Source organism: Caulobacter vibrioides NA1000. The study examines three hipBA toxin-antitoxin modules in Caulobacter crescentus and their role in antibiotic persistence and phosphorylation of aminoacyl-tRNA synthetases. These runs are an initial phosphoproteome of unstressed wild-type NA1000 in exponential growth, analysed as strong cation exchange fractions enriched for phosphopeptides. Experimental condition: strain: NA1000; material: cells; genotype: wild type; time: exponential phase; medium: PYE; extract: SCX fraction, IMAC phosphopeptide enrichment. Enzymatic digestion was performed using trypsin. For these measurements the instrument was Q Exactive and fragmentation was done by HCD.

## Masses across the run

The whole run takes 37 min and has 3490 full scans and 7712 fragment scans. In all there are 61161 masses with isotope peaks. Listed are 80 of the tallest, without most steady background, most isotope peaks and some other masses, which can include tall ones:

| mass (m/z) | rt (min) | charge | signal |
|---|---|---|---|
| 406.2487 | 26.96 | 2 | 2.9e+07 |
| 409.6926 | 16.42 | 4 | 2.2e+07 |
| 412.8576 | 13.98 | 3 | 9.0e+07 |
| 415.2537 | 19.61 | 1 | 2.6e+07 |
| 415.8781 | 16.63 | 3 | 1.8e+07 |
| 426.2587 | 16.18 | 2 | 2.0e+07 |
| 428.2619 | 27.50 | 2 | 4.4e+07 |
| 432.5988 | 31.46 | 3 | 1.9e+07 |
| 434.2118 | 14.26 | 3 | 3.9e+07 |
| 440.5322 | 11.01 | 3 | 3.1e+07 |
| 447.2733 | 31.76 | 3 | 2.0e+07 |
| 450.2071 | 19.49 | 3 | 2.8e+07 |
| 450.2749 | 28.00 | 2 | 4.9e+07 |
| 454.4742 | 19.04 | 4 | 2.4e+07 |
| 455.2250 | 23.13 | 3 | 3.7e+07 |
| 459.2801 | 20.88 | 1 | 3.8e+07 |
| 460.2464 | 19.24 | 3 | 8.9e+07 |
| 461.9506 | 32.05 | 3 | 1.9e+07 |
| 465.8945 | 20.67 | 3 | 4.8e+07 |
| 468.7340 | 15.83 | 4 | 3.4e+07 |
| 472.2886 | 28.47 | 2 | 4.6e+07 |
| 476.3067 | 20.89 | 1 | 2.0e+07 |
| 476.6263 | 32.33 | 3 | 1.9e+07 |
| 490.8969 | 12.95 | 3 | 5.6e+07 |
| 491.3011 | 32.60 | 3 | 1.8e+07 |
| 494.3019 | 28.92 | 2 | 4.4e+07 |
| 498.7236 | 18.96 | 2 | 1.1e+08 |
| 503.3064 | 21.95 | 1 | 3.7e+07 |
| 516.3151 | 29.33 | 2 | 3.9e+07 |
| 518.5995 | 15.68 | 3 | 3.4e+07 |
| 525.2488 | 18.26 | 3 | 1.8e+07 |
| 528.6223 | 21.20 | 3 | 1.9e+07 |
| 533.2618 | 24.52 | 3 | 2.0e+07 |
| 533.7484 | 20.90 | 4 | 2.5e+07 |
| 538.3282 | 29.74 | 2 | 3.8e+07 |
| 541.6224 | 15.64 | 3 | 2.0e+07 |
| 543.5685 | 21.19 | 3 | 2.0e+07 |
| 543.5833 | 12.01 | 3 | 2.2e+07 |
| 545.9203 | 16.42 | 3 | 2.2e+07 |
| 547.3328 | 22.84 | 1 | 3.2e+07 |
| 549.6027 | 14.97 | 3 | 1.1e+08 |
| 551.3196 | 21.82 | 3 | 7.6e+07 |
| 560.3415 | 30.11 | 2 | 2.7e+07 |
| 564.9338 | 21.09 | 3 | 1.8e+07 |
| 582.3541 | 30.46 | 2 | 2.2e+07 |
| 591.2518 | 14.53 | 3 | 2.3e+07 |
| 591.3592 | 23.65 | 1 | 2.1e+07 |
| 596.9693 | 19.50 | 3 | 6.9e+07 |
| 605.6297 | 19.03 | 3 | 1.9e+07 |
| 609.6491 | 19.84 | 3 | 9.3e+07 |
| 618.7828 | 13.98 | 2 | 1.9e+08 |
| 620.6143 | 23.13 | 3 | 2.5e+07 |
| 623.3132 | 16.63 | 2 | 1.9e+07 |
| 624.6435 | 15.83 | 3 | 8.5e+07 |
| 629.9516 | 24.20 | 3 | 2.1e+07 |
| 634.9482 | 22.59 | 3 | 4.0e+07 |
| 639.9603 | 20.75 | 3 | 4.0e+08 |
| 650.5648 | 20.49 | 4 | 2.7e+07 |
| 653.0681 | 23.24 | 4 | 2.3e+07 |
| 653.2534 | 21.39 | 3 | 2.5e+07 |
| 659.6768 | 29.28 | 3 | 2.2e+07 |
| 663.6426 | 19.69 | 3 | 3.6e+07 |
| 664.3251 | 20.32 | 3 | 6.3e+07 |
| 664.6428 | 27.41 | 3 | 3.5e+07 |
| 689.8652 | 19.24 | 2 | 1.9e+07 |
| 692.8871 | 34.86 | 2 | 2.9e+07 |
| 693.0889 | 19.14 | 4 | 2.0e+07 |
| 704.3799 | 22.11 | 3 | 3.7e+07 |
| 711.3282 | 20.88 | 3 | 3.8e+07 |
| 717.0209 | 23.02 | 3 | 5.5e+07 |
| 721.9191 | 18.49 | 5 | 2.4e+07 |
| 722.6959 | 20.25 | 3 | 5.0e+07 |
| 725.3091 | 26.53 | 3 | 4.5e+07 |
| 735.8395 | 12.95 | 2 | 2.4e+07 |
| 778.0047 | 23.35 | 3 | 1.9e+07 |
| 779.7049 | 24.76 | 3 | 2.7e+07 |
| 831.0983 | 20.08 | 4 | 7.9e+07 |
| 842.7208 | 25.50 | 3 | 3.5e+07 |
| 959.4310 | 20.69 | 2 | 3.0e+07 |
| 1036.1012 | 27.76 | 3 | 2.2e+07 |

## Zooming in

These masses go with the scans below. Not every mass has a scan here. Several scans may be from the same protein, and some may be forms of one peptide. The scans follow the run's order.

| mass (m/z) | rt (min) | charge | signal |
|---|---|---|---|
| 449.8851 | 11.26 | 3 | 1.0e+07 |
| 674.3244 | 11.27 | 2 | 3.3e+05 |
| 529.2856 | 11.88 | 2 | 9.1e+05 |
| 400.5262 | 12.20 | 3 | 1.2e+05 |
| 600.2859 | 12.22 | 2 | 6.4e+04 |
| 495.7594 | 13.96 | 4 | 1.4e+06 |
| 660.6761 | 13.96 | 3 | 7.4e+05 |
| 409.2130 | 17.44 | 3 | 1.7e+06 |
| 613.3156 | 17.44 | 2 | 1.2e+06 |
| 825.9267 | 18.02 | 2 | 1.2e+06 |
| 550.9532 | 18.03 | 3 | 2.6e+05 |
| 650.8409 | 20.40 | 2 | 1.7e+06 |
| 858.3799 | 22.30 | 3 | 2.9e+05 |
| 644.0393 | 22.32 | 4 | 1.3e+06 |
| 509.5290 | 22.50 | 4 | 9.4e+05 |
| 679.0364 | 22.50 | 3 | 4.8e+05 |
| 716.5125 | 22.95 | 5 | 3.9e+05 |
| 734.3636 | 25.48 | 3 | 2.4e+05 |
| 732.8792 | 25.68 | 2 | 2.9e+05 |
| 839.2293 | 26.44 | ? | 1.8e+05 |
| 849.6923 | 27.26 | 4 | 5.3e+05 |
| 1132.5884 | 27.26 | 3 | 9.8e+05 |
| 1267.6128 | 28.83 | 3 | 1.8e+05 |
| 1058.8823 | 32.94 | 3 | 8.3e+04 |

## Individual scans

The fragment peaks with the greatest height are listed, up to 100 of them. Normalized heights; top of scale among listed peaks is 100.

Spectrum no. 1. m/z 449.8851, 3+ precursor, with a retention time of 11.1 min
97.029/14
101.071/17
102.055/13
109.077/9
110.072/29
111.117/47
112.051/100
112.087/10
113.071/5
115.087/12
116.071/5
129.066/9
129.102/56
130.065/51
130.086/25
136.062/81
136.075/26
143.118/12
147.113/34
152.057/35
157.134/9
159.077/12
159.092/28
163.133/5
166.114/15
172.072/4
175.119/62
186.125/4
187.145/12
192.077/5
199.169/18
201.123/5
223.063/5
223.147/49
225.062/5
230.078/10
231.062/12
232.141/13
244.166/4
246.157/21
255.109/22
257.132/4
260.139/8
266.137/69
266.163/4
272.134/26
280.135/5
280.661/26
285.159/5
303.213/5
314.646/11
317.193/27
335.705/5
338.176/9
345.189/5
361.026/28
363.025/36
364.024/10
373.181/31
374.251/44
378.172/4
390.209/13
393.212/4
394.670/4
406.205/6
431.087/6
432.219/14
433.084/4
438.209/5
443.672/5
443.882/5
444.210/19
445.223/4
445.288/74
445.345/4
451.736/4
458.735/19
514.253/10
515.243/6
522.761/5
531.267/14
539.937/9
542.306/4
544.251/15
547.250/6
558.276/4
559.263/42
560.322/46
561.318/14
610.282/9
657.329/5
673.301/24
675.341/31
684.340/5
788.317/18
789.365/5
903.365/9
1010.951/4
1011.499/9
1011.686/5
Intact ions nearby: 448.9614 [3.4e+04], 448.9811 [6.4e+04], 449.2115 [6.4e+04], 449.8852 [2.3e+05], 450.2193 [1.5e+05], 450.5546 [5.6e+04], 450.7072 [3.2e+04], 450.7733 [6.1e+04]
Rank 1: DRTWNDDAARK
Estimated probability: 99%
Source protein: Thioredoxin (CCNA_00109, A0A0H3C5Z7)
Ion assignments: 112.087 -> imm. R-NH3; 129.102 -> y1-H2O; 130.086 -> y1-NH3; 147.113 -> y1; 159.092 -> imm. W; 223.147 -> y4 2+; 255.109 -> b2-NH3; 272.134 -> b2; 280.135 -> b4 2+; 280.661 -> y5 2+; 303.213 -> y2; 338.176 -> y6 2+; 345.189 -> a3; 373.181 -> b3; 374.251 -> y3; 394.670 -> b6 2+; 443.672 -> b7-NH3 2+; 443.882 -> parent-H2O 3+; 444.210 -> parent-NH3 3+; 445.288 -> y4; 531.267 -> a4; 542.306 -> y5-H2O; 558.276 -> internal-RTWN; 559.263 -> b4; 560.322 -> y5; 657.329 -> y6-H2O; 673.301 -> b5; 675.341 -> y6; 903.365 -> b7

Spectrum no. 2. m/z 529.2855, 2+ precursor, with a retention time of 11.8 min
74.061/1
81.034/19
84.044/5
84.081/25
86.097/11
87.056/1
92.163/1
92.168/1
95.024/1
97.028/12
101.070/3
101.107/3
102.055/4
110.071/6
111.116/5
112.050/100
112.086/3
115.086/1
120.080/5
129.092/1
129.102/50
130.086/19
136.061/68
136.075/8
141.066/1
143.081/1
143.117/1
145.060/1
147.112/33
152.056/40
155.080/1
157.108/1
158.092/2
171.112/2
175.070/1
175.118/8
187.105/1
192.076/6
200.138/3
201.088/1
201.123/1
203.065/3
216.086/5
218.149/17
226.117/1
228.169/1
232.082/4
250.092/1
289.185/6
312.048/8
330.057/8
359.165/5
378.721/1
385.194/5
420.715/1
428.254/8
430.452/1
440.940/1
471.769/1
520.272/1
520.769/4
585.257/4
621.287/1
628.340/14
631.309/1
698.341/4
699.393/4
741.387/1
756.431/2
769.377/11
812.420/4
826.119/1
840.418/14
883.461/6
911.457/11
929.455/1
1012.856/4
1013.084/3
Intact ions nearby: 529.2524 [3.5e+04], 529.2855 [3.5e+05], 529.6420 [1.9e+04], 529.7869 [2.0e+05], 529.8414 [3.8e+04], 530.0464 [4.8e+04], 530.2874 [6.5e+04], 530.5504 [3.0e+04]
Rank 1: SDRPELAAAK
Estimated probability: 99%
Source protein: Electron transfer flavoprotein subunit alpha (CCNA_00763, A0A0H3C7R1)
Ion assignments: 84.044 -> imm. E-H2O; 84.081 -> imm. K-NH3; 86.097 -> imm. L/I; 101.107 -> imm. K; 102.055 -> imm. E; 112.086 -> imm. R-NH3; 129.102 -> y1-H2O; 130.086 -> y1-NH3; 147.112 -> y1; 175.070 -> a2; 200.138 -> y2-H2O; 201.123 -> y2-NH3; 203.065 -> b2; 218.149 -> y2; 289.185 -> y3; 359.165 -> b3; 385.194 -> b7 2+; 420.715 -> b8 2+; 428.254 -> y8 2+; 520.272 -> parent-H2O 2+; 520.769 -> parent-NH3 2+; 585.257 -> b5; 698.341 -> b6; 699.393 -> y7; 741.387 -> a7; 769.377 -> b7; 812.420 -> a8; 840.418 -> b8; 883.461 -> a9; 911.457 -> b9

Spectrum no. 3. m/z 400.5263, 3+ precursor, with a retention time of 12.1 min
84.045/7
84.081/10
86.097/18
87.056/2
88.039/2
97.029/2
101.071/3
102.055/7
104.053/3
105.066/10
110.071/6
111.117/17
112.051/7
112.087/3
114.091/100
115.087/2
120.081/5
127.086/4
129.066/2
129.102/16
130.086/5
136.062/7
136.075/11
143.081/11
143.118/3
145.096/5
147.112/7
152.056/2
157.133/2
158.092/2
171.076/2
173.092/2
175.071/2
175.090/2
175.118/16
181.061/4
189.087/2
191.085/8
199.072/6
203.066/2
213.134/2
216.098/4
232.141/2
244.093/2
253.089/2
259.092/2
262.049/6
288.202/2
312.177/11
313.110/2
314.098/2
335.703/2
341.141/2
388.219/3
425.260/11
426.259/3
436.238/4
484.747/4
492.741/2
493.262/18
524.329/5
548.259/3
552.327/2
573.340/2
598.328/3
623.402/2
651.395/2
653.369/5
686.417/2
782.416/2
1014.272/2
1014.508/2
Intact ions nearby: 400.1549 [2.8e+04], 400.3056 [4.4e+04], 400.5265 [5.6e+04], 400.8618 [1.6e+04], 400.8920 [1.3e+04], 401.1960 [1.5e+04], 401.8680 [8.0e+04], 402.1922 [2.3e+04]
Rank 1: SQDSEEVIHR
Estimated probability: 99%
Source protein: Guanylate kinase (gmk, Q9A7N9)
Ion assignments: 84.045 -> imm. E-H2O; 86.097 -> imm. L/I; 88.039 -> imm. D; 101.071 -> imm. Q; 102.055 -> imm. E; 110.071 -> imm. H; 112.087 -> imm. R-NH3; 158.092 -> y1-NH3; 175.118 -> y1; 199.072 -> b2-NH3; 213.134 -> y3 2+; 216.098 -> b2; 312.177 -> y2; 313.110 -> b3-H2O; 314.098 -> b3-NH3; 425.260 -> y3; 492.741 -> y8 2+; 524.329 -> y4; 548.259 -> y9-NH3 2+; 653.369 -> y5; 782.416 -> y6

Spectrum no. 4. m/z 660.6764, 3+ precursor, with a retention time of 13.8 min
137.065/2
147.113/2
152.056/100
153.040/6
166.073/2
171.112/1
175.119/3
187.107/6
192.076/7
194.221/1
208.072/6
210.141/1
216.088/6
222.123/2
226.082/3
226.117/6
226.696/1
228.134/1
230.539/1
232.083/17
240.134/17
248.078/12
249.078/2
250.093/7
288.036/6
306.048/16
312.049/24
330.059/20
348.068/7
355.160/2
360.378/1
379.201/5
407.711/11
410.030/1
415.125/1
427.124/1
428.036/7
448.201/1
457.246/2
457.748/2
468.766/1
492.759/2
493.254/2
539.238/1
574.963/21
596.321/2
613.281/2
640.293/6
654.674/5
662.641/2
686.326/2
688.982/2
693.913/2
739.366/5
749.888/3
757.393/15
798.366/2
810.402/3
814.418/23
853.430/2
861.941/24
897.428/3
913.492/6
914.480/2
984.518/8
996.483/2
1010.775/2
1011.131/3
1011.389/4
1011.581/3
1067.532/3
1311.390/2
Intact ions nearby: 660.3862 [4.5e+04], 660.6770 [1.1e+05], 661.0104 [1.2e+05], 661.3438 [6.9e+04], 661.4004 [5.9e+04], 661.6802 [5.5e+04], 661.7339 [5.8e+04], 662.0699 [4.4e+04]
Rank 1: EKPQEGEVVAVGPGARNDK
Estimated probability: 90%
Source protein: Co-chaperonin GroES (groES, B8H164)
Ion assignments: 147.113 -> y1; 226.117 -> internal-PGA; 228.134 -> internal-AVG; 240.134 -> b2-H2O; 355.160 -> internal-PQE; 379.201 -> y7 2+; 407.711 -> y8 2+; 457.246 -> y9 2+; 457.748 -> y9 2+ 13C; 492.759 -> y10 2+; 574.963 -> y17 3+; 640.293 -> internal-PQEGEV; 654.674 -> parent-H2O 3+; 757.393 -> y7; 798.366 -> b7; 814.418 -> y8; 853.430 -> y17-NH3 2+; 861.941 -> y17 2+; 897.428 -> b8; 913.492 -> y9; 984.518 -> y10; 1067.532 -> b10

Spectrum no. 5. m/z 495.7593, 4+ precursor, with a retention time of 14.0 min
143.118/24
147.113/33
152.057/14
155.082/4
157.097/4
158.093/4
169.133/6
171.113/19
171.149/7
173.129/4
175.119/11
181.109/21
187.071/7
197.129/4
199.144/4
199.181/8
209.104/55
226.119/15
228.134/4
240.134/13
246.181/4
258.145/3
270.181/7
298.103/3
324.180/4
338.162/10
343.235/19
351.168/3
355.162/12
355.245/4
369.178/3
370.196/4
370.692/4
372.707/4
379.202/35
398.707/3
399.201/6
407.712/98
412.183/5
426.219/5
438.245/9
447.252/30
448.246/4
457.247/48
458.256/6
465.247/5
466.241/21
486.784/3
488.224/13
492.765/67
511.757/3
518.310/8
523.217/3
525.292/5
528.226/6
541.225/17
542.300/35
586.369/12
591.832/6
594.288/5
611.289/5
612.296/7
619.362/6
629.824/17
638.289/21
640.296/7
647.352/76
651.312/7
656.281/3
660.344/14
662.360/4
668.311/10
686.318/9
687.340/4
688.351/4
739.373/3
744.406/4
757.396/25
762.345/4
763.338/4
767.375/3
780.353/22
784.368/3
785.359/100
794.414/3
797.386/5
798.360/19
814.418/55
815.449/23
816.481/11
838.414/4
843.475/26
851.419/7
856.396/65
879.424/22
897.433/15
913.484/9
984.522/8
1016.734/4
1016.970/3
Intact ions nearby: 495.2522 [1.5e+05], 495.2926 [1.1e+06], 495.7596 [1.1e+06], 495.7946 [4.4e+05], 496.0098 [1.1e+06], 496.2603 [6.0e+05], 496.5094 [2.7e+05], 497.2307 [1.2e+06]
The same neutral mass as scan 4, in a different charge state and at about the same time. The peaks in common include scan 4's y7, y7 2+, y8, y8 2+, y9, y9 2+, y10 and y10 2+.
Rank 1: EKPQEGEVVAVGPGARNDK
Estimated probability: 99%
Source protein: Co-chaperonin GroES (groES, B8H164)
Ion assignments: 143.118 -> internal-VA-CO; 147.113 -> y1; 155.082 -> internal-GP; 157.097 -> internal-VG; 171.113 -> internal-VA; 171.149 -> internal-VV-CO; 187.071 -> internal-EG; 199.144 -> internal-VV; 226.119 -> internal-PQ; 228.134 -> internal-AVG; 240.134 -> b2-H2O; 258.145 -> b2; 270.181 -> internal-VVA; 355.162 -> internal-PQE; 370.196 -> y7-H2O 2+; 370.692 -> y7-NH3 2+; 379.202 -> y7 2+; 398.707 -> y8-H2O 2+; 399.201 -> y8-NH3 2+; 407.712 -> y8 2+; 412.183 -> internal-PQEG; 448.246 -> y9-H2O 2+; 457.247 -> y9 2+; 465.247 -> b4-H2O; 492.765 -> y10 2+; 541.225 -> internal-PQEGE; 542.300 -> y11 2+; 591.832 -> y12 2+; 594.288 -> b5-H2O; 611.289 -> internal-PGARND; 612.296 -> b5; 640.296 -> internal-PQEGEV; 647.352 -> y13-H2O 2+; 651.312 -> b6-H2O; 660.344 -> y6; 757.396 -> y7; 780.353 -> b7-H2O; 794.414 -> b16-NH3 2+; 797.386 -> y8-NH3; 798.360 -> b7; 814.418 -> y8; 879.424 -> b8-H2O; 897.433 -> b8; 913.484 -> y9; 984.522 -> y10
Likely co-fragmented peptide: RVVYEPVK (2+, m/z 495.29): 246.181 -> y2; 343.235 -> y3; 355.245 -> b3; 518.310 -> b4; 744.406 -> b6; 843.475 -> b7

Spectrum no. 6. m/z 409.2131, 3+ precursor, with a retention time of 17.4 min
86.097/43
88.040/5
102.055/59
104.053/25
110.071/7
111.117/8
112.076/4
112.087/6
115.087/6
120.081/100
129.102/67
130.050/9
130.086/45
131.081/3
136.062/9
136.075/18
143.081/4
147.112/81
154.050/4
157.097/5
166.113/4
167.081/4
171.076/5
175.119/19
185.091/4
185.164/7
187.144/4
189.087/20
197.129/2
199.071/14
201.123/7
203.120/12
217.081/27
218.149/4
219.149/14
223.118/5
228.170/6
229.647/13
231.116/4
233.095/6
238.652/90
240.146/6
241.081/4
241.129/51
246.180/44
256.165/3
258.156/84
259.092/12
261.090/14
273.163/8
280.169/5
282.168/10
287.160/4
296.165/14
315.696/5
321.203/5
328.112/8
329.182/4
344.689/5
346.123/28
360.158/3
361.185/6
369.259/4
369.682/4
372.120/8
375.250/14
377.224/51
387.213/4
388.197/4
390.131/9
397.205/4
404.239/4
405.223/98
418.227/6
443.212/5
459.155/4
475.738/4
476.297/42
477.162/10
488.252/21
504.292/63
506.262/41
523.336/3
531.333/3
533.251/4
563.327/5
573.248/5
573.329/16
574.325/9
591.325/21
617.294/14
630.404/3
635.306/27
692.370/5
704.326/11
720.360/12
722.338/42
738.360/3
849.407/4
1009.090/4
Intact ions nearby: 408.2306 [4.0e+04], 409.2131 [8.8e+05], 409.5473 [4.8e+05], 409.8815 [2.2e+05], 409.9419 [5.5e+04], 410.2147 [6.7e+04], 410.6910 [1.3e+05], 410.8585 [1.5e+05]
Rank 1: TRFVSEEMVK
Estimated probability: 99%
Source protein: Electron transfer flavoprotein subunit alpha (CCNA_00763, A0A0H3C7R1)
Ion assignments: 102.055 -> imm. E; 104.053 -> imm. M; 112.087 -> imm. R-NH3; 120.081 -> imm. F; 129.102 -> y1-H2O; 130.086 -> y1-NH3; 147.112 -> y1; 189.087 -> internal-SE-CO; 199.071 -> internal-SE-H2O; 203.120 -> internal-MV-CO; 217.081 -> internal-SE; 228.170 -> y2-H2O; 231.116 -> internal-MV; 233.095 -> internal-EM-CO; 240.146 -> b2-H2O; 241.081 -> internal-EE-H2O; 241.129 -> b2-NH3; 246.180 -> y2; 258.156 -> b2; 259.092 -> internal-EE; 261.090 -> internal-EM; 287.160 -> b5-H2O 2+; 296.165 -> b5 2+; 328.112 -> internal-SEE-H2O; 346.123 -> internal-SEE; 360.158 -> internal-EMV; 372.120 -> internal-EEM-H2O; 377.224 -> y3; 387.213 -> b3-H2O; 388.197 -> b3-NH3; 390.131 -> internal-EEM; 405.223 -> b3; 475.738 -> y8-H2O 2+; 476.297 -> a4; 477.162 -> internal-SEEM; 488.252 -> y4-H2O; 504.292 -> b4; 506.262 -> y4; 563.327 -> a5; 591.325 -> b5; 617.294 -> y5-H2O; 635.306 -> y5; 692.370 -> a6; 704.326 -> y6-H2O; 720.360 -> b6; 722.338 -> y6; 849.407 -> b7

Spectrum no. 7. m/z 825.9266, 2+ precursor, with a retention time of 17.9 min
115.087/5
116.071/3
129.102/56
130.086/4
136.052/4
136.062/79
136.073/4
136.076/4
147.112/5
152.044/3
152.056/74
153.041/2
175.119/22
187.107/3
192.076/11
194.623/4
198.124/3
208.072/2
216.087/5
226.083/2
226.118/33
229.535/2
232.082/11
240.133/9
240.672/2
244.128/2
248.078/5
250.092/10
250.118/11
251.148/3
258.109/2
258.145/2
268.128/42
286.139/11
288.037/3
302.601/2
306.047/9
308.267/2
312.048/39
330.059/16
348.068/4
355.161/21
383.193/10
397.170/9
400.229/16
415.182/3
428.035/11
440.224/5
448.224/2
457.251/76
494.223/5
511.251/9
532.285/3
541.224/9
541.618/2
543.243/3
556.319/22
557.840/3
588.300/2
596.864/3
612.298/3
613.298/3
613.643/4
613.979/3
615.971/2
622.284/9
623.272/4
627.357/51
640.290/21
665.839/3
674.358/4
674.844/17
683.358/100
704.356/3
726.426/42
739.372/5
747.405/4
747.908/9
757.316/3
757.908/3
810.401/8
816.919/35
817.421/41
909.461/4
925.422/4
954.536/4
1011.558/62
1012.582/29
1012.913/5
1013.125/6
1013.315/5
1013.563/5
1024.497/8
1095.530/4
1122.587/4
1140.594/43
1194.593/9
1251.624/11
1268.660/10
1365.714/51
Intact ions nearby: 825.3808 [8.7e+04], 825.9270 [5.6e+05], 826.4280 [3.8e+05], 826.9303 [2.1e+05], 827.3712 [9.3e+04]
Rank 1: [Formyl]-EKPQEGEVVAVGPGAR
Estimated probability: 85%
Other contenders: something else (confidence 15%)
Source protein: Co-chaperonin GroES (groES, B8H164)
Ion assignments: 175.119 -> y1; 198.124 -> internal-PQ-CO; 226.118 -> internal-PQ; 258.109 -> internal-QE; 258.145 -> a2; 268.128 -> b2-H2O; 286.139 -> b2; 355.161 -> internal-PQE; 383.193 -> b3; 400.229 -> y4; 415.182 -> internal-EGEV; 440.224 -> y5-NH3; 457.251 -> y5; 494.223 -> b4-NH3; 511.251 -> b4; 541.224 -> internal-PQEGE; 556.319 -> y6; 612.298 -> a5; 622.284 -> b5-H2O; 623.272 -> b5-NH3; 627.357 -> y7; 640.290 -> b5; 665.839 -> b13-H2O 2+; 674.358 -> y14-H2O 2+; 674.844 -> b13 2+; 683.358 -> y14 2+; 726.426 -> y8; 747.405 -> y15 2+; 816.919 -> parent-H2O 2+; 817.421 -> parent-H2O 2+ 13C; 925.422 -> b8; 954.536 -> y10; 1011.558 -> y11; 1024.497 -> b9; 1095.530 -> b10; 1122.587 -> y12-H2O; 1140.594 -> y12; 1194.593 -> b11; 1251.624 -> b12; 1268.660 -> y13; 1365.714 -> y14

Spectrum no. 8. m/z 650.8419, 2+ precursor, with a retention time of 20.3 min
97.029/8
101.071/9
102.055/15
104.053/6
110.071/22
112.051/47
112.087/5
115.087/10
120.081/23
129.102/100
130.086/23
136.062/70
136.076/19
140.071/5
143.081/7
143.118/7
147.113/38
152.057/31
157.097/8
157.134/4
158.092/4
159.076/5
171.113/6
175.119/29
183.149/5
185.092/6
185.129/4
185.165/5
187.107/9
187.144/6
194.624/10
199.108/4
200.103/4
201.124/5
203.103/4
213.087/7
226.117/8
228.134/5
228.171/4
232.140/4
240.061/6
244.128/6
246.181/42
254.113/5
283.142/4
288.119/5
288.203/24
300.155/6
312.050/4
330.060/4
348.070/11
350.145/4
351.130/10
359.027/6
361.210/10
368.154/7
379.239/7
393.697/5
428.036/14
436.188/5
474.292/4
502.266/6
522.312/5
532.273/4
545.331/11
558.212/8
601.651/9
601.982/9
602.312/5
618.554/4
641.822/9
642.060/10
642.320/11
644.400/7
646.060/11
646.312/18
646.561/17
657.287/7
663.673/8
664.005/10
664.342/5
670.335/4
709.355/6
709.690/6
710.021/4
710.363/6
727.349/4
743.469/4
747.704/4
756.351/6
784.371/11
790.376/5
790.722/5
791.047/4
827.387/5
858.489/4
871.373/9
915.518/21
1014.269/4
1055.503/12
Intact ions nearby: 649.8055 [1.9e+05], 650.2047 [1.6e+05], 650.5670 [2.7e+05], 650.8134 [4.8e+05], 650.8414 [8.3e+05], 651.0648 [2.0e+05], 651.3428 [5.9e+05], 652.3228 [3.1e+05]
Rank 1: [Formyl]-NDKGDVVALDVK
Estimated probability: 80%
Other contenders: something else (confidence 20%)
Source protein: Co-chaperonin GroES (groES, B8H164), if the peptide is right
Ion assignments: 129.102 -> y1-H2O; 130.086 -> y1-NH3; 147.113 -> y1; 228.171 -> y2-H2O; 240.061 -> b2-H2O; 246.181 -> y2; 300.155 -> internal-ALD; 361.210 -> y3; 368.154 -> b3-H2O; 474.292 -> y4; 522.312 -> y10 2+; 545.331 -> y5; 558.212 -> b5; 642.320 -> parent-NH3 2+; 644.400 -> y6; 657.287 -> b6; 743.469 -> y7; 756.351 -> b7; 827.387 -> b8; 858.489 -> y8; 915.518 -> y9; 1055.503 -> b10

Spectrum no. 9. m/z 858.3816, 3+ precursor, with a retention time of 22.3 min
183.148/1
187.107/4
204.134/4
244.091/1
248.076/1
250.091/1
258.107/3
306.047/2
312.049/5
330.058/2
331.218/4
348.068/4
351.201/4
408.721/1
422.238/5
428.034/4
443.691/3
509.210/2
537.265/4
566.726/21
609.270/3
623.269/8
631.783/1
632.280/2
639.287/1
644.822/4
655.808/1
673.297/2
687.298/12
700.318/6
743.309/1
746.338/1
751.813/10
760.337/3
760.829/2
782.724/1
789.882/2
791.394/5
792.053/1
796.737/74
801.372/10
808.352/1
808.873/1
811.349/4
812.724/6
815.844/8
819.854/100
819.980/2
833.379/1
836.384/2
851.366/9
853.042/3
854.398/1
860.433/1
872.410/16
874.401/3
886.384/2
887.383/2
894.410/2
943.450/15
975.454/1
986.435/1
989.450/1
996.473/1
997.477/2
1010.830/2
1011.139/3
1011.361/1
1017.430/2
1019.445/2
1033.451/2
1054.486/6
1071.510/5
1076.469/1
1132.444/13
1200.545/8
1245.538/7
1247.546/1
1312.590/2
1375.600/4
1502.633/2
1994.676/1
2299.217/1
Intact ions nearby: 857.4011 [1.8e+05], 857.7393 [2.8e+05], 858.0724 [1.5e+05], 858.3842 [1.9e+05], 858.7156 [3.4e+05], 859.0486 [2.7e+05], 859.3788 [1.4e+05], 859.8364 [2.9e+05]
Rank 1: AGDYHRGEMDIQEQAATYDAFGK
Estimated probability: 99%
Source protein: Aa3 type cytochrome c oxidase subunit IV-related protein (CCNA_03415, A0A0H3CD18)
Ion assignments: 187.107 -> y2-NH3; 204.134 -> y2; 244.091 -> b3; 351.201 -> y3; 422.238 -> y4; 443.691 -> b8 2+; 509.210 -> b9 2+; 537.265 -> y5; 566.726 -> b10 2+; 623.269 -> b11 2+; 655.808 -> y12-H2O 2+; 687.298 -> b12 2+; 700.318 -> b6; 743.309 -> b13-NH3 2+; 751.813 -> b13 2+; 801.372 -> y7; 815.844 -> b14 2+; 851.366 -> b15 2+; 854.398 -> y8-H2O; 872.410 -> y8; 886.384 -> b8; 887.383 -> b8 13C; 943.450 -> y9; 1017.430 -> b9; 1054.486 -> y10-NH3; 1071.510 -> y10; 1076.469 -> b19 2+; 1132.444 -> b10; 1200.545 -> y11; 1245.538 -> b11; 1502.633 -> b13

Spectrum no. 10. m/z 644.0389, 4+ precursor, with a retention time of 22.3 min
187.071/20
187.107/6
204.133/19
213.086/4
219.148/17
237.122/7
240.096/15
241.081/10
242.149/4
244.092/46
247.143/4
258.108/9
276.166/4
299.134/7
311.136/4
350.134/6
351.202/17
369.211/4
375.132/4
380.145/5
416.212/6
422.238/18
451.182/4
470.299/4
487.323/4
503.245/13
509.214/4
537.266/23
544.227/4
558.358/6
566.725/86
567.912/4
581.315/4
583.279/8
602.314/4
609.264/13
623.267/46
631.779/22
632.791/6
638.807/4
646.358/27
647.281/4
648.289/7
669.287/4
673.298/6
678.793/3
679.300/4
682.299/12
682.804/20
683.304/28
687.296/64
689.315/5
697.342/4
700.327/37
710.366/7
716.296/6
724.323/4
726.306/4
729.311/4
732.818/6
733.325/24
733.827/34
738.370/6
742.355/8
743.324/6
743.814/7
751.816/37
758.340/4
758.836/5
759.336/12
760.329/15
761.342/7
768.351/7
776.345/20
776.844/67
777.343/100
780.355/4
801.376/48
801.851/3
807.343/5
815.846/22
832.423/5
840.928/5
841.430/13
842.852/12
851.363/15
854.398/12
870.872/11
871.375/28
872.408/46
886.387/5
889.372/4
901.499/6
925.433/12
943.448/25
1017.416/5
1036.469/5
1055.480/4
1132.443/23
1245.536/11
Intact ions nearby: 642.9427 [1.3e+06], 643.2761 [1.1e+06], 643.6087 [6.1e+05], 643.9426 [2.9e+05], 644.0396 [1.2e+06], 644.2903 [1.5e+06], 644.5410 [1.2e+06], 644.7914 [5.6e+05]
The same neutral mass as scan 9, in a different charge state and at about the same time. The peaks in common include that scan's b15 2+, y2, y3, y4, y5, y7, y8 and y9.
Rank 1: AGDYHRGEMDIQEQAATYDAFGK
Estimated probability: 99%
Source protein: Aa3 type cytochrome c oxidase subunit IV-related protein (CCNA_03415, A0A0H3CD18)
Ion assignments: 187.071 -> internal-GE; 187.107 -> y2-NH3; 204.133 -> y2; 240.096 -> internal-QE-H2O; 242.149 -> internal-IQ; 244.092 -> b3; 258.108 -> internal-QE; 350.134 -> internal-YDA; 351.202 -> y3; 380.145 -> internal-TYD; 422.238 -> y4; 451.182 -> internal-ATYD; 509.214 -> b9 2+; 537.266 -> y5; 566.725 -> b10 2+; 567.912 -> b15 3+; 623.267 -> b11 2+; 682.299 -> b6-H2O; 683.304 -> y6-NH3; 687.296 -> b12 2+; 751.816 -> b13 2+; 801.376 -> y7; 815.846 -> b14 2+; 842.852 -> b15-NH3 2+; 851.363 -> b15 2+; 854.398 -> y8-H2O; 872.408 -> y8; 925.433 -> y9-H2O; 943.448 -> y9; 1017.416 -> b9; 1132.443 -> b10; 1245.536 -> b11

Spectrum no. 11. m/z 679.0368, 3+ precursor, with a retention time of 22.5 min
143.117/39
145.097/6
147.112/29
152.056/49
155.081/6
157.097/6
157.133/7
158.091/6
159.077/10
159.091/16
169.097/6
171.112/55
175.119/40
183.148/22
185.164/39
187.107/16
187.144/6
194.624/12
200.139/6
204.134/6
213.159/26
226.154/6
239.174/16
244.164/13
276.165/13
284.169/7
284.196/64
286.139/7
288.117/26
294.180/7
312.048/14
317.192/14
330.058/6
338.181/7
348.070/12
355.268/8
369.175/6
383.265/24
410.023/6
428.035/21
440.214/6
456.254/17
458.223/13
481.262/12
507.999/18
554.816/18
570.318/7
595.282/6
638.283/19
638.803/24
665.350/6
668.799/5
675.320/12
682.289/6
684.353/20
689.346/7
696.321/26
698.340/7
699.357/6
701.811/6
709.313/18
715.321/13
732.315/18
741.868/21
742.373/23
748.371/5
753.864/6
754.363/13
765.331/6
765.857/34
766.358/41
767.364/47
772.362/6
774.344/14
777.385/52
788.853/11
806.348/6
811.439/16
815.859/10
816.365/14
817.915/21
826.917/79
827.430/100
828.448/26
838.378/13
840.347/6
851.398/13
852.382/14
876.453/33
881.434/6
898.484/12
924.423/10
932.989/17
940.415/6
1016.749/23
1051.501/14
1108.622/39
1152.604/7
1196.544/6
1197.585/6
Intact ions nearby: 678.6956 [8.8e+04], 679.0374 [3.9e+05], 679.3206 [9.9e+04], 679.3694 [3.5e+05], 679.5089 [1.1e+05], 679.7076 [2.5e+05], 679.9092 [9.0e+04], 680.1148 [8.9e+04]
Rank 1: AVLVVADNDNALLRDATHK
Estimated probability: 99%
Source protein: Electron transfer flavoprotein subunit alpha (CCNA_00763, A0A0H3C7R1)
Ion assignments: 143.117 -> a2; 147.112 -> y1; 171.112 -> b2; 284.169 -> y2; 284.196 -> b3; 286.139 -> internal-VAD; 288.117 -> internal-DAT; 355.268 -> a4; 383.265 -> b4; 456.254 -> y4; 684.353 -> y12 2+; 741.868 -> y13 2+; 742.373 -> y13 2+ 13C; 777.385 -> y14 2+; 817.915 -> y15-H2O 2+; 826.917 -> y15 2+; 932.989 -> y17 2+

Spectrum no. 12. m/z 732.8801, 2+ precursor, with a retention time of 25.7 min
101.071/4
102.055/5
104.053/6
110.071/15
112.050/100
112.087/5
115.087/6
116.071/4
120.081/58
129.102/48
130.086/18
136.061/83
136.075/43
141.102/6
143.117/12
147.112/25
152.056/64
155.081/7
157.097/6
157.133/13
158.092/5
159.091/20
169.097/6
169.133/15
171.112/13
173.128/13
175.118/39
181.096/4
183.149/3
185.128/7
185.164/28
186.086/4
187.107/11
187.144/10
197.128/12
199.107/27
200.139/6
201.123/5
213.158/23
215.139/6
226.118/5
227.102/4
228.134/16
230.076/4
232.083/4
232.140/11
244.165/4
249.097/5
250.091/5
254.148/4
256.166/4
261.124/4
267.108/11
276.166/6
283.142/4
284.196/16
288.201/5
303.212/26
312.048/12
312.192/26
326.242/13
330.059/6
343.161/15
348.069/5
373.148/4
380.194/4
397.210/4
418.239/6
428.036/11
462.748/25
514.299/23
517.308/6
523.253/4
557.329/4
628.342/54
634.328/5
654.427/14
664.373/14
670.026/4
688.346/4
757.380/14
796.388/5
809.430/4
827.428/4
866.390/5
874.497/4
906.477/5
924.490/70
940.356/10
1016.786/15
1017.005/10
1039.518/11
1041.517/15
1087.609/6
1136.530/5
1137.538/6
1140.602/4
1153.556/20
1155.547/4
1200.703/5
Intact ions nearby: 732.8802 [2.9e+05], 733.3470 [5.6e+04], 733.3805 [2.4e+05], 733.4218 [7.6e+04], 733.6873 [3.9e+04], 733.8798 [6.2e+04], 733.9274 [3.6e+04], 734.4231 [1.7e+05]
Rank 1: [Formyl]-VALNDPYFVDRK
Estimated probability: 90%
Source protein: Citrate synthase (CCNA_01983, A0A0H3C985)
Ion assignments: 112.087 -> imm. R-NH3; 120.081 -> imm. F; 129.102 -> y1-H2O; 130.086 -> y1-NH3; 136.075 -> imm. Y; 147.112 -> y1; 171.112 -> a2; 181.096 -> b2-H2O; 199.107 -> b2; 284.196 -> a3; 303.212 -> y2; 312.192 -> b3; 343.161 -> internal-LND; 418.239 -> y3; 462.748 -> y7 2+; 517.308 -> y4; 523.253 -> b5-H2O; 664.373 -> y5; 809.430 -> y6-H2O; 827.428 -> y6; 906.477 -> y7-H2O; 924.490 -> y7; 1039.518 -> y8; 1136.530 -> y9-NH3; 1137.538 -> y9-NH3 13C; 1153.556 -> y9

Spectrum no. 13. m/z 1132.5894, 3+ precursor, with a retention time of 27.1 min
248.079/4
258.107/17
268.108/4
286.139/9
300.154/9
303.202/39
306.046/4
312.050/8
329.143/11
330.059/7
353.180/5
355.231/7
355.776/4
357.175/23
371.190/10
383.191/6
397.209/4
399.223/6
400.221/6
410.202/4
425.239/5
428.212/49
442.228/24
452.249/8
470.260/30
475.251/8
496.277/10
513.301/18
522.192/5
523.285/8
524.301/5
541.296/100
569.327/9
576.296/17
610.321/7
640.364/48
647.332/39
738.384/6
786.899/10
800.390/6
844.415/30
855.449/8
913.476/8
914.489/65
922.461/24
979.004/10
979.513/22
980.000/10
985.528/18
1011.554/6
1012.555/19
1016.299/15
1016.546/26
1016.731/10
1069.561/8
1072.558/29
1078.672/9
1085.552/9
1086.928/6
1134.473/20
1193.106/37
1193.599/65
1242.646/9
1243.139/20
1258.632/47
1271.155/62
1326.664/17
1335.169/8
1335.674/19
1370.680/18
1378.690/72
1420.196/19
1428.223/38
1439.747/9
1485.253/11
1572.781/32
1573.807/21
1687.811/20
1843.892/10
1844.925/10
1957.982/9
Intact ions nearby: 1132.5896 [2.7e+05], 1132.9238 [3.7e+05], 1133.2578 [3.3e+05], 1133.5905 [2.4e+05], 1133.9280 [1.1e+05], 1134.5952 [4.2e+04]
Rank 1: AVADALVSQGVSQNVLGVDWKGESAPAVATGDGVK
Estimated probability: 99%
Source protein: Outer membrane protein (CCNA_03609, A0A0H3CCM9)
Ion assignments: 258.107 -> internal-ADA; 286.139 -> internal-VAD; 300.154 -> internal-DAL; 303.202 -> y3; 329.143 -> internal-GDGV; 357.175 -> b4; 371.190 -> internal-ADAL; 399.223 -> internal-DALV; 400.221 -> y4-H2O; 410.202 -> b5-H2O; 428.212 -> b5; 475.251 -> y5; 513.301 -> a6; 523.285 -> b6-H2O; 541.296 -> b6; 576.296 -> y6; 640.364 -> b7; 647.332 -> y7; 786.899 -> y16 2+; 844.415 -> y17 2+; 855.449 -> b9; 914.489 -> y10; 922.461 -> y19 2+; 979.004 -> y20 2+; 979.513 -> y20 2+ 13C; 985.528 -> y11; 1011.554 -> b11; 1069.561 -> b21 2+; 1072.558 -> y12; 1085.552 -> y22 2+; 1193.106 -> y24 2+; 1193.599 -> y24 2+ 13C; 1242.646 -> y25 2+; 1243.139 -> y25 2+ 13C; 1258.632 -> y14; 1271.155 -> y26 2+; 1326.664 -> y27-NH3 2+; 1335.169 -> y27 2+; 1335.674 -> y27 2+ 13C; 1378.690 -> y28 2+; 1428.223 -> y29 2+; 1439.747 -> b15; 1572.781 -> y16; 1687.811 -> y17; 1843.892 -> y19

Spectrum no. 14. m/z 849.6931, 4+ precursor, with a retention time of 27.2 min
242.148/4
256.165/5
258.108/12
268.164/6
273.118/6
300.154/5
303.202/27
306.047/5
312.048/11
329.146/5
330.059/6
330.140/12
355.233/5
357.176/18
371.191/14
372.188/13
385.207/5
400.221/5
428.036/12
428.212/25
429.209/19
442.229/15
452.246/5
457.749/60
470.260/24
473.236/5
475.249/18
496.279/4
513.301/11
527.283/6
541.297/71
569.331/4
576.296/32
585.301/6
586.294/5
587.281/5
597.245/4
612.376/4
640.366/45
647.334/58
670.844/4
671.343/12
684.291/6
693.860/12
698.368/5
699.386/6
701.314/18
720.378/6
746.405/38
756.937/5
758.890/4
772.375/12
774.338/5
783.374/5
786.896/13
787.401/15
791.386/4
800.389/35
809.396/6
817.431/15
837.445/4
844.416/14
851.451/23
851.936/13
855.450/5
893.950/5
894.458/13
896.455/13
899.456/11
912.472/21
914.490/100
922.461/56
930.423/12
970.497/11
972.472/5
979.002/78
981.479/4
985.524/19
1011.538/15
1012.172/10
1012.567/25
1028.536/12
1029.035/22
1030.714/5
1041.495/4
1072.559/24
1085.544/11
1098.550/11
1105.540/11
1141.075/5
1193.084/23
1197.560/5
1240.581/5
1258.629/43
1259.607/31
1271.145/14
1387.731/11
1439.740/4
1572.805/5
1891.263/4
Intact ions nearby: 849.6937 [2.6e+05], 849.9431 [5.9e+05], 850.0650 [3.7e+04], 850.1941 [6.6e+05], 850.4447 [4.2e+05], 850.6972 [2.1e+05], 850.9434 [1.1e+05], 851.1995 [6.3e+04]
Same neutral mass as scan 13, in a different charge state and at about the same time. Shared peaks include scan 13's y14, y16, y16 2+, y17 2+, y19 2+, y20 2+, y22 2+ and y26 2+.
Rank 1: AVADALVSQGVSQNVLGVDWKGESAPAVATGDGVK
Estimated probability: 99%
Source protein: Outer membrane protein (CCNA_03609, A0A0H3CCM9)
Ion assignments: 242.148 -> b3; 258.108 -> internal-ADA; 268.164 -> internal-PAV; 273.118 -> internal-SQG; 300.154 -> internal-DAL; 303.202 -> y3; 329.146 -> internal-GDGV; 330.140 -> internal-SQN; 357.176 -> b4; 371.191 -> internal-ADAL; 372.188 -> internal-VSQG; 385.207 -> internal-LGVD; 400.221 -> y4-H2O; 428.212 -> b5; 429.209 -> internal-VSQN; 457.749 -> y10 2+; 475.249 -> y5; 513.301 -> a6; 541.297 -> b6; 576.296 -> y6; 640.366 -> b7; 647.334 -> y7; 693.860 -> y15 2+; 746.405 -> y8; 786.896 -> y16 2+; 787.401 -> y16 2+ 13C; 817.431 -> y9; 837.445 -> b9-H2O; 844.416 -> y17 2+; 855.450 -> b9; 893.950 -> y18 2+; 894.458 -> b10-H2O; 912.472 -> b10; 914.490 -> y10; 922.461 -> y19 2+; 970.497 -> y20-NH3 2+; 979.002 -> y20 2+; 985.524 -> y11; 1011.538 -> b11; 1028.536 -> y21 2+; 1029.035 -> y21 2+ 13C; 1072.559 -> y12; 1085.544 -> y22 2+; 1141.075 -> y23-NH3 2+; 1258.629 -> y14; 1271.145 -> y26 2+; 1439.740 -> b15; 1572.805 -> y16

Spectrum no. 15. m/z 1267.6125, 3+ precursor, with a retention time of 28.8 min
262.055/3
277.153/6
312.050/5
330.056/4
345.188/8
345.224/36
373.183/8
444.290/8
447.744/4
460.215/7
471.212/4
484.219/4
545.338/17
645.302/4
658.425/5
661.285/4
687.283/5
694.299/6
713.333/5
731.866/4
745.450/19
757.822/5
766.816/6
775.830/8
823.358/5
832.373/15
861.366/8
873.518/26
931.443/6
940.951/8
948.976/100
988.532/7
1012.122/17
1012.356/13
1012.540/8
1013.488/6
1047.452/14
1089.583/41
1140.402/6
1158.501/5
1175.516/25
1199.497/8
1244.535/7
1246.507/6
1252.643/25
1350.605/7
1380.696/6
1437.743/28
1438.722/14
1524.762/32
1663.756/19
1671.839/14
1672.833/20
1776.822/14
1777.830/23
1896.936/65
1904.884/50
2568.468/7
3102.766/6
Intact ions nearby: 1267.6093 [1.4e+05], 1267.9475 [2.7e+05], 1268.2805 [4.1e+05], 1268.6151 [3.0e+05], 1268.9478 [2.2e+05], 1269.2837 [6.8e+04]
Rank 1: YLTGSDHSWQSSGSGLLQPGAFSGQYTDQSLTVGLR
Estimated probability: 99%
Source protein: Outer membrane protein (CCNA_03609, A0A0H3CCM9)
Ion assignments: 277.153 -> b2; 345.224 -> y3; 444.290 -> y4; 460.215 -> internal-PGAFS; 545.338 -> y5; 658.425 -> y6; 745.450 -> y7; 766.816 -> b15-H2O 2+; 775.830 -> b15 2+; 823.358 -> b16-H2O 2+; 832.373 -> b16 2+; 861.366 -> b8; 873.518 -> y8; 948.976 -> y18 2+; 988.532 -> y9; 1047.452 -> b9; 1089.583 -> y10; 1158.501 -> b10-NH3; 1175.516 -> b10; 1244.535 -> b11-H2O; 1252.643 -> y11; 1380.696 -> y12; 1437.743 -> y13; 1524.762 -> y14; 1663.756 -> b16; 1671.839 -> y15; 1672.833 -> y15 13C; 1776.822 -> b17; 1777.830 -> b17 13C; 1896.936 -> y18; 1904.884 -> b18

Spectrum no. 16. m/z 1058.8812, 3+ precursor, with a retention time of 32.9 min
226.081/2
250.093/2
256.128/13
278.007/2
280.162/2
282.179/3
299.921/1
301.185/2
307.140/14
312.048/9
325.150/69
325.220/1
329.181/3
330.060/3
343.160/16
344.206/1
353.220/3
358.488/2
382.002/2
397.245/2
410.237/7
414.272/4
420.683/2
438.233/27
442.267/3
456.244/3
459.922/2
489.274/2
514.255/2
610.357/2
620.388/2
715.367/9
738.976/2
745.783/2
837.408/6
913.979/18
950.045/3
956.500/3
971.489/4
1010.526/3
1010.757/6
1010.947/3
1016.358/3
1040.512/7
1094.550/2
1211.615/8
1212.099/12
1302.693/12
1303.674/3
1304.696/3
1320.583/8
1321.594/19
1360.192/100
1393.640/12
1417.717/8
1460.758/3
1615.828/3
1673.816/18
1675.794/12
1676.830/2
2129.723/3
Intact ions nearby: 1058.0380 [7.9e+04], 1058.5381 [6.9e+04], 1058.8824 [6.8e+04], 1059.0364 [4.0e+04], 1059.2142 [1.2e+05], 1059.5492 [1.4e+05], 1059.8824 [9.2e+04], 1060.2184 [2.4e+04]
Rank 1: [Formyl]-VQSIPTVYAFVDGRPVDAFQGALPESQVR
Estimated probability: 40%
Other contenders: something else (confidence 60%)
Source protein: Thioredoxin (CCNA_00109, A0A0H3C5Z7), if the peptide is right
Ion assignments: 256.128 -> b2; 282.179 -> internal-ALP; 325.150 -> b3-H2O; 329.181 -> internal-QSI; 343.160 -> b3; 438.233 -> b4-H2O; 456.244 -> b4; 489.274 -> y4; 715.367 -> y6; 913.979 -> y17 2+; 956.500 -> y9; 971.489 -> y18 2+; 1094.550 -> y20 2+; 1211.615 -> y22 2+; 1302.693 -> y12; 1360.192 -> y25 2+; 1417.717 -> y13

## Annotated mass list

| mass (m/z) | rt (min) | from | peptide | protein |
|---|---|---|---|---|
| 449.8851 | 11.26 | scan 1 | DRTWNDDAARK | Thioredoxin (A0A0H3C5Z7) |
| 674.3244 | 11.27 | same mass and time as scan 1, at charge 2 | DRTWNDDAARK | Thioredoxin (A0A0H3C5Z7) |
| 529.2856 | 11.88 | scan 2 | SDRPELAAAK | Electron transfer flavoprotein subunit alpha (A0A0H3C7R1) |
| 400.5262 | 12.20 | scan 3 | SQDSEEVIHR | gmk |
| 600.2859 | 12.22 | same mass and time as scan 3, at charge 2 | SQDSEEVIHR | gmk |
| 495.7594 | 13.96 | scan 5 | EKPQEGEVVAVGPGARNDK | groES |
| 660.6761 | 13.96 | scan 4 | EKPQEGEVVAVGPGARNDK | groES |
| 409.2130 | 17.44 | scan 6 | TRFVSEEMVK | Electron transfer flavoprotein subunit alpha (A0A0H3C7R1) |
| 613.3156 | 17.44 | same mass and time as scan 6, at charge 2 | TRFVSEEMVK | Electron transfer flavoprotein subunit alpha (A0A0H3C7R1) |
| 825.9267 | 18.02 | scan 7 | [Formyl]-EKPQEGEVVAVGPGAR | groES |
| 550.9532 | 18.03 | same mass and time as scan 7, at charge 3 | [Formyl]-EKPQEGEVVAVGPGAR | groES |
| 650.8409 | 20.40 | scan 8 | [Formyl]-NDKGDVVALDVK (uncertain) | groES, if the peptide is right |
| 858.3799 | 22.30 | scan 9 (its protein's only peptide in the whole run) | AGDYHRGEMDIQEQAATYDAFGK | Aa3 type cytochrome c oxidase subunit IV-related protein (A0A0H3CD18) (rests on one peptide) |
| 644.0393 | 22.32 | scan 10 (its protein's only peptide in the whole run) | AGDYHRGEMDIQEQAATYDAFGK | Aa3 type cytochrome c oxidase subunit IV-related protein (A0A0H3CD18) (rests on one peptide) |
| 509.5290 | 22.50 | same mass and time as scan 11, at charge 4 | AVLVVADNDNALLRDATHK | Electron transfer flavoprotein subunit alpha (A0A0H3C7R1) |
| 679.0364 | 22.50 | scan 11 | AVLVVADNDNALLRDATHK | Electron transfer flavoprotein subunit alpha (A0A0H3C7R1) |
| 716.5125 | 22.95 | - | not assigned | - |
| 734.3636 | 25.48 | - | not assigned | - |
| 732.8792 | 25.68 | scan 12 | [Formyl]-VALNDPYFVDRK | Citrate synthase (A0A0H3C985) |
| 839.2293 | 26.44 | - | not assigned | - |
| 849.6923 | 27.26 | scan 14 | AVADALVSQGVSQNVLGVDWKGESAPAVATGDGVK | Outer membrane protein (A0A0H3CCM9) |
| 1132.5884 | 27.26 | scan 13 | AVADALVSQGVSQNVLGVDWKGESAPAVATGDGVK | Outer membrane protein (A0A0H3CCM9) |
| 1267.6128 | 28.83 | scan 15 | YLTGSDHSWQSSGSGLLQPGAFSGQYTDQSLTVGLR | Outer membrane protein (A0A0H3CCM9) |
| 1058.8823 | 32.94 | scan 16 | [Formyl]-VQSIPTVYAFVDGRPVDAFQGALPESQVR (only a guess) | Thioredoxin (A0A0H3C5Z7), if the peptide is right |

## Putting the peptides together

- Scans 2, 6 and 11: 3 peptides of Electron transfer flavoprotein subunit alpha (CCNA_00763, A0A0H3C7R1). These scans cover residues 2-20 and 174-193 of its 313 residues.
- Scans 4, 5 and 7: 2 peptides of Co-chaperonin GroES (groES, B8H164). These scans cover residues 33-51 of its 96 residues. Scan 8 may belong here too.
- Scans 13, 14 and 15: 2 peptides of Outer membrane protein (CCNA_03609, A0A0H3CCM9). These scans cover residues 217-252 and 354-388 of its 401 residues.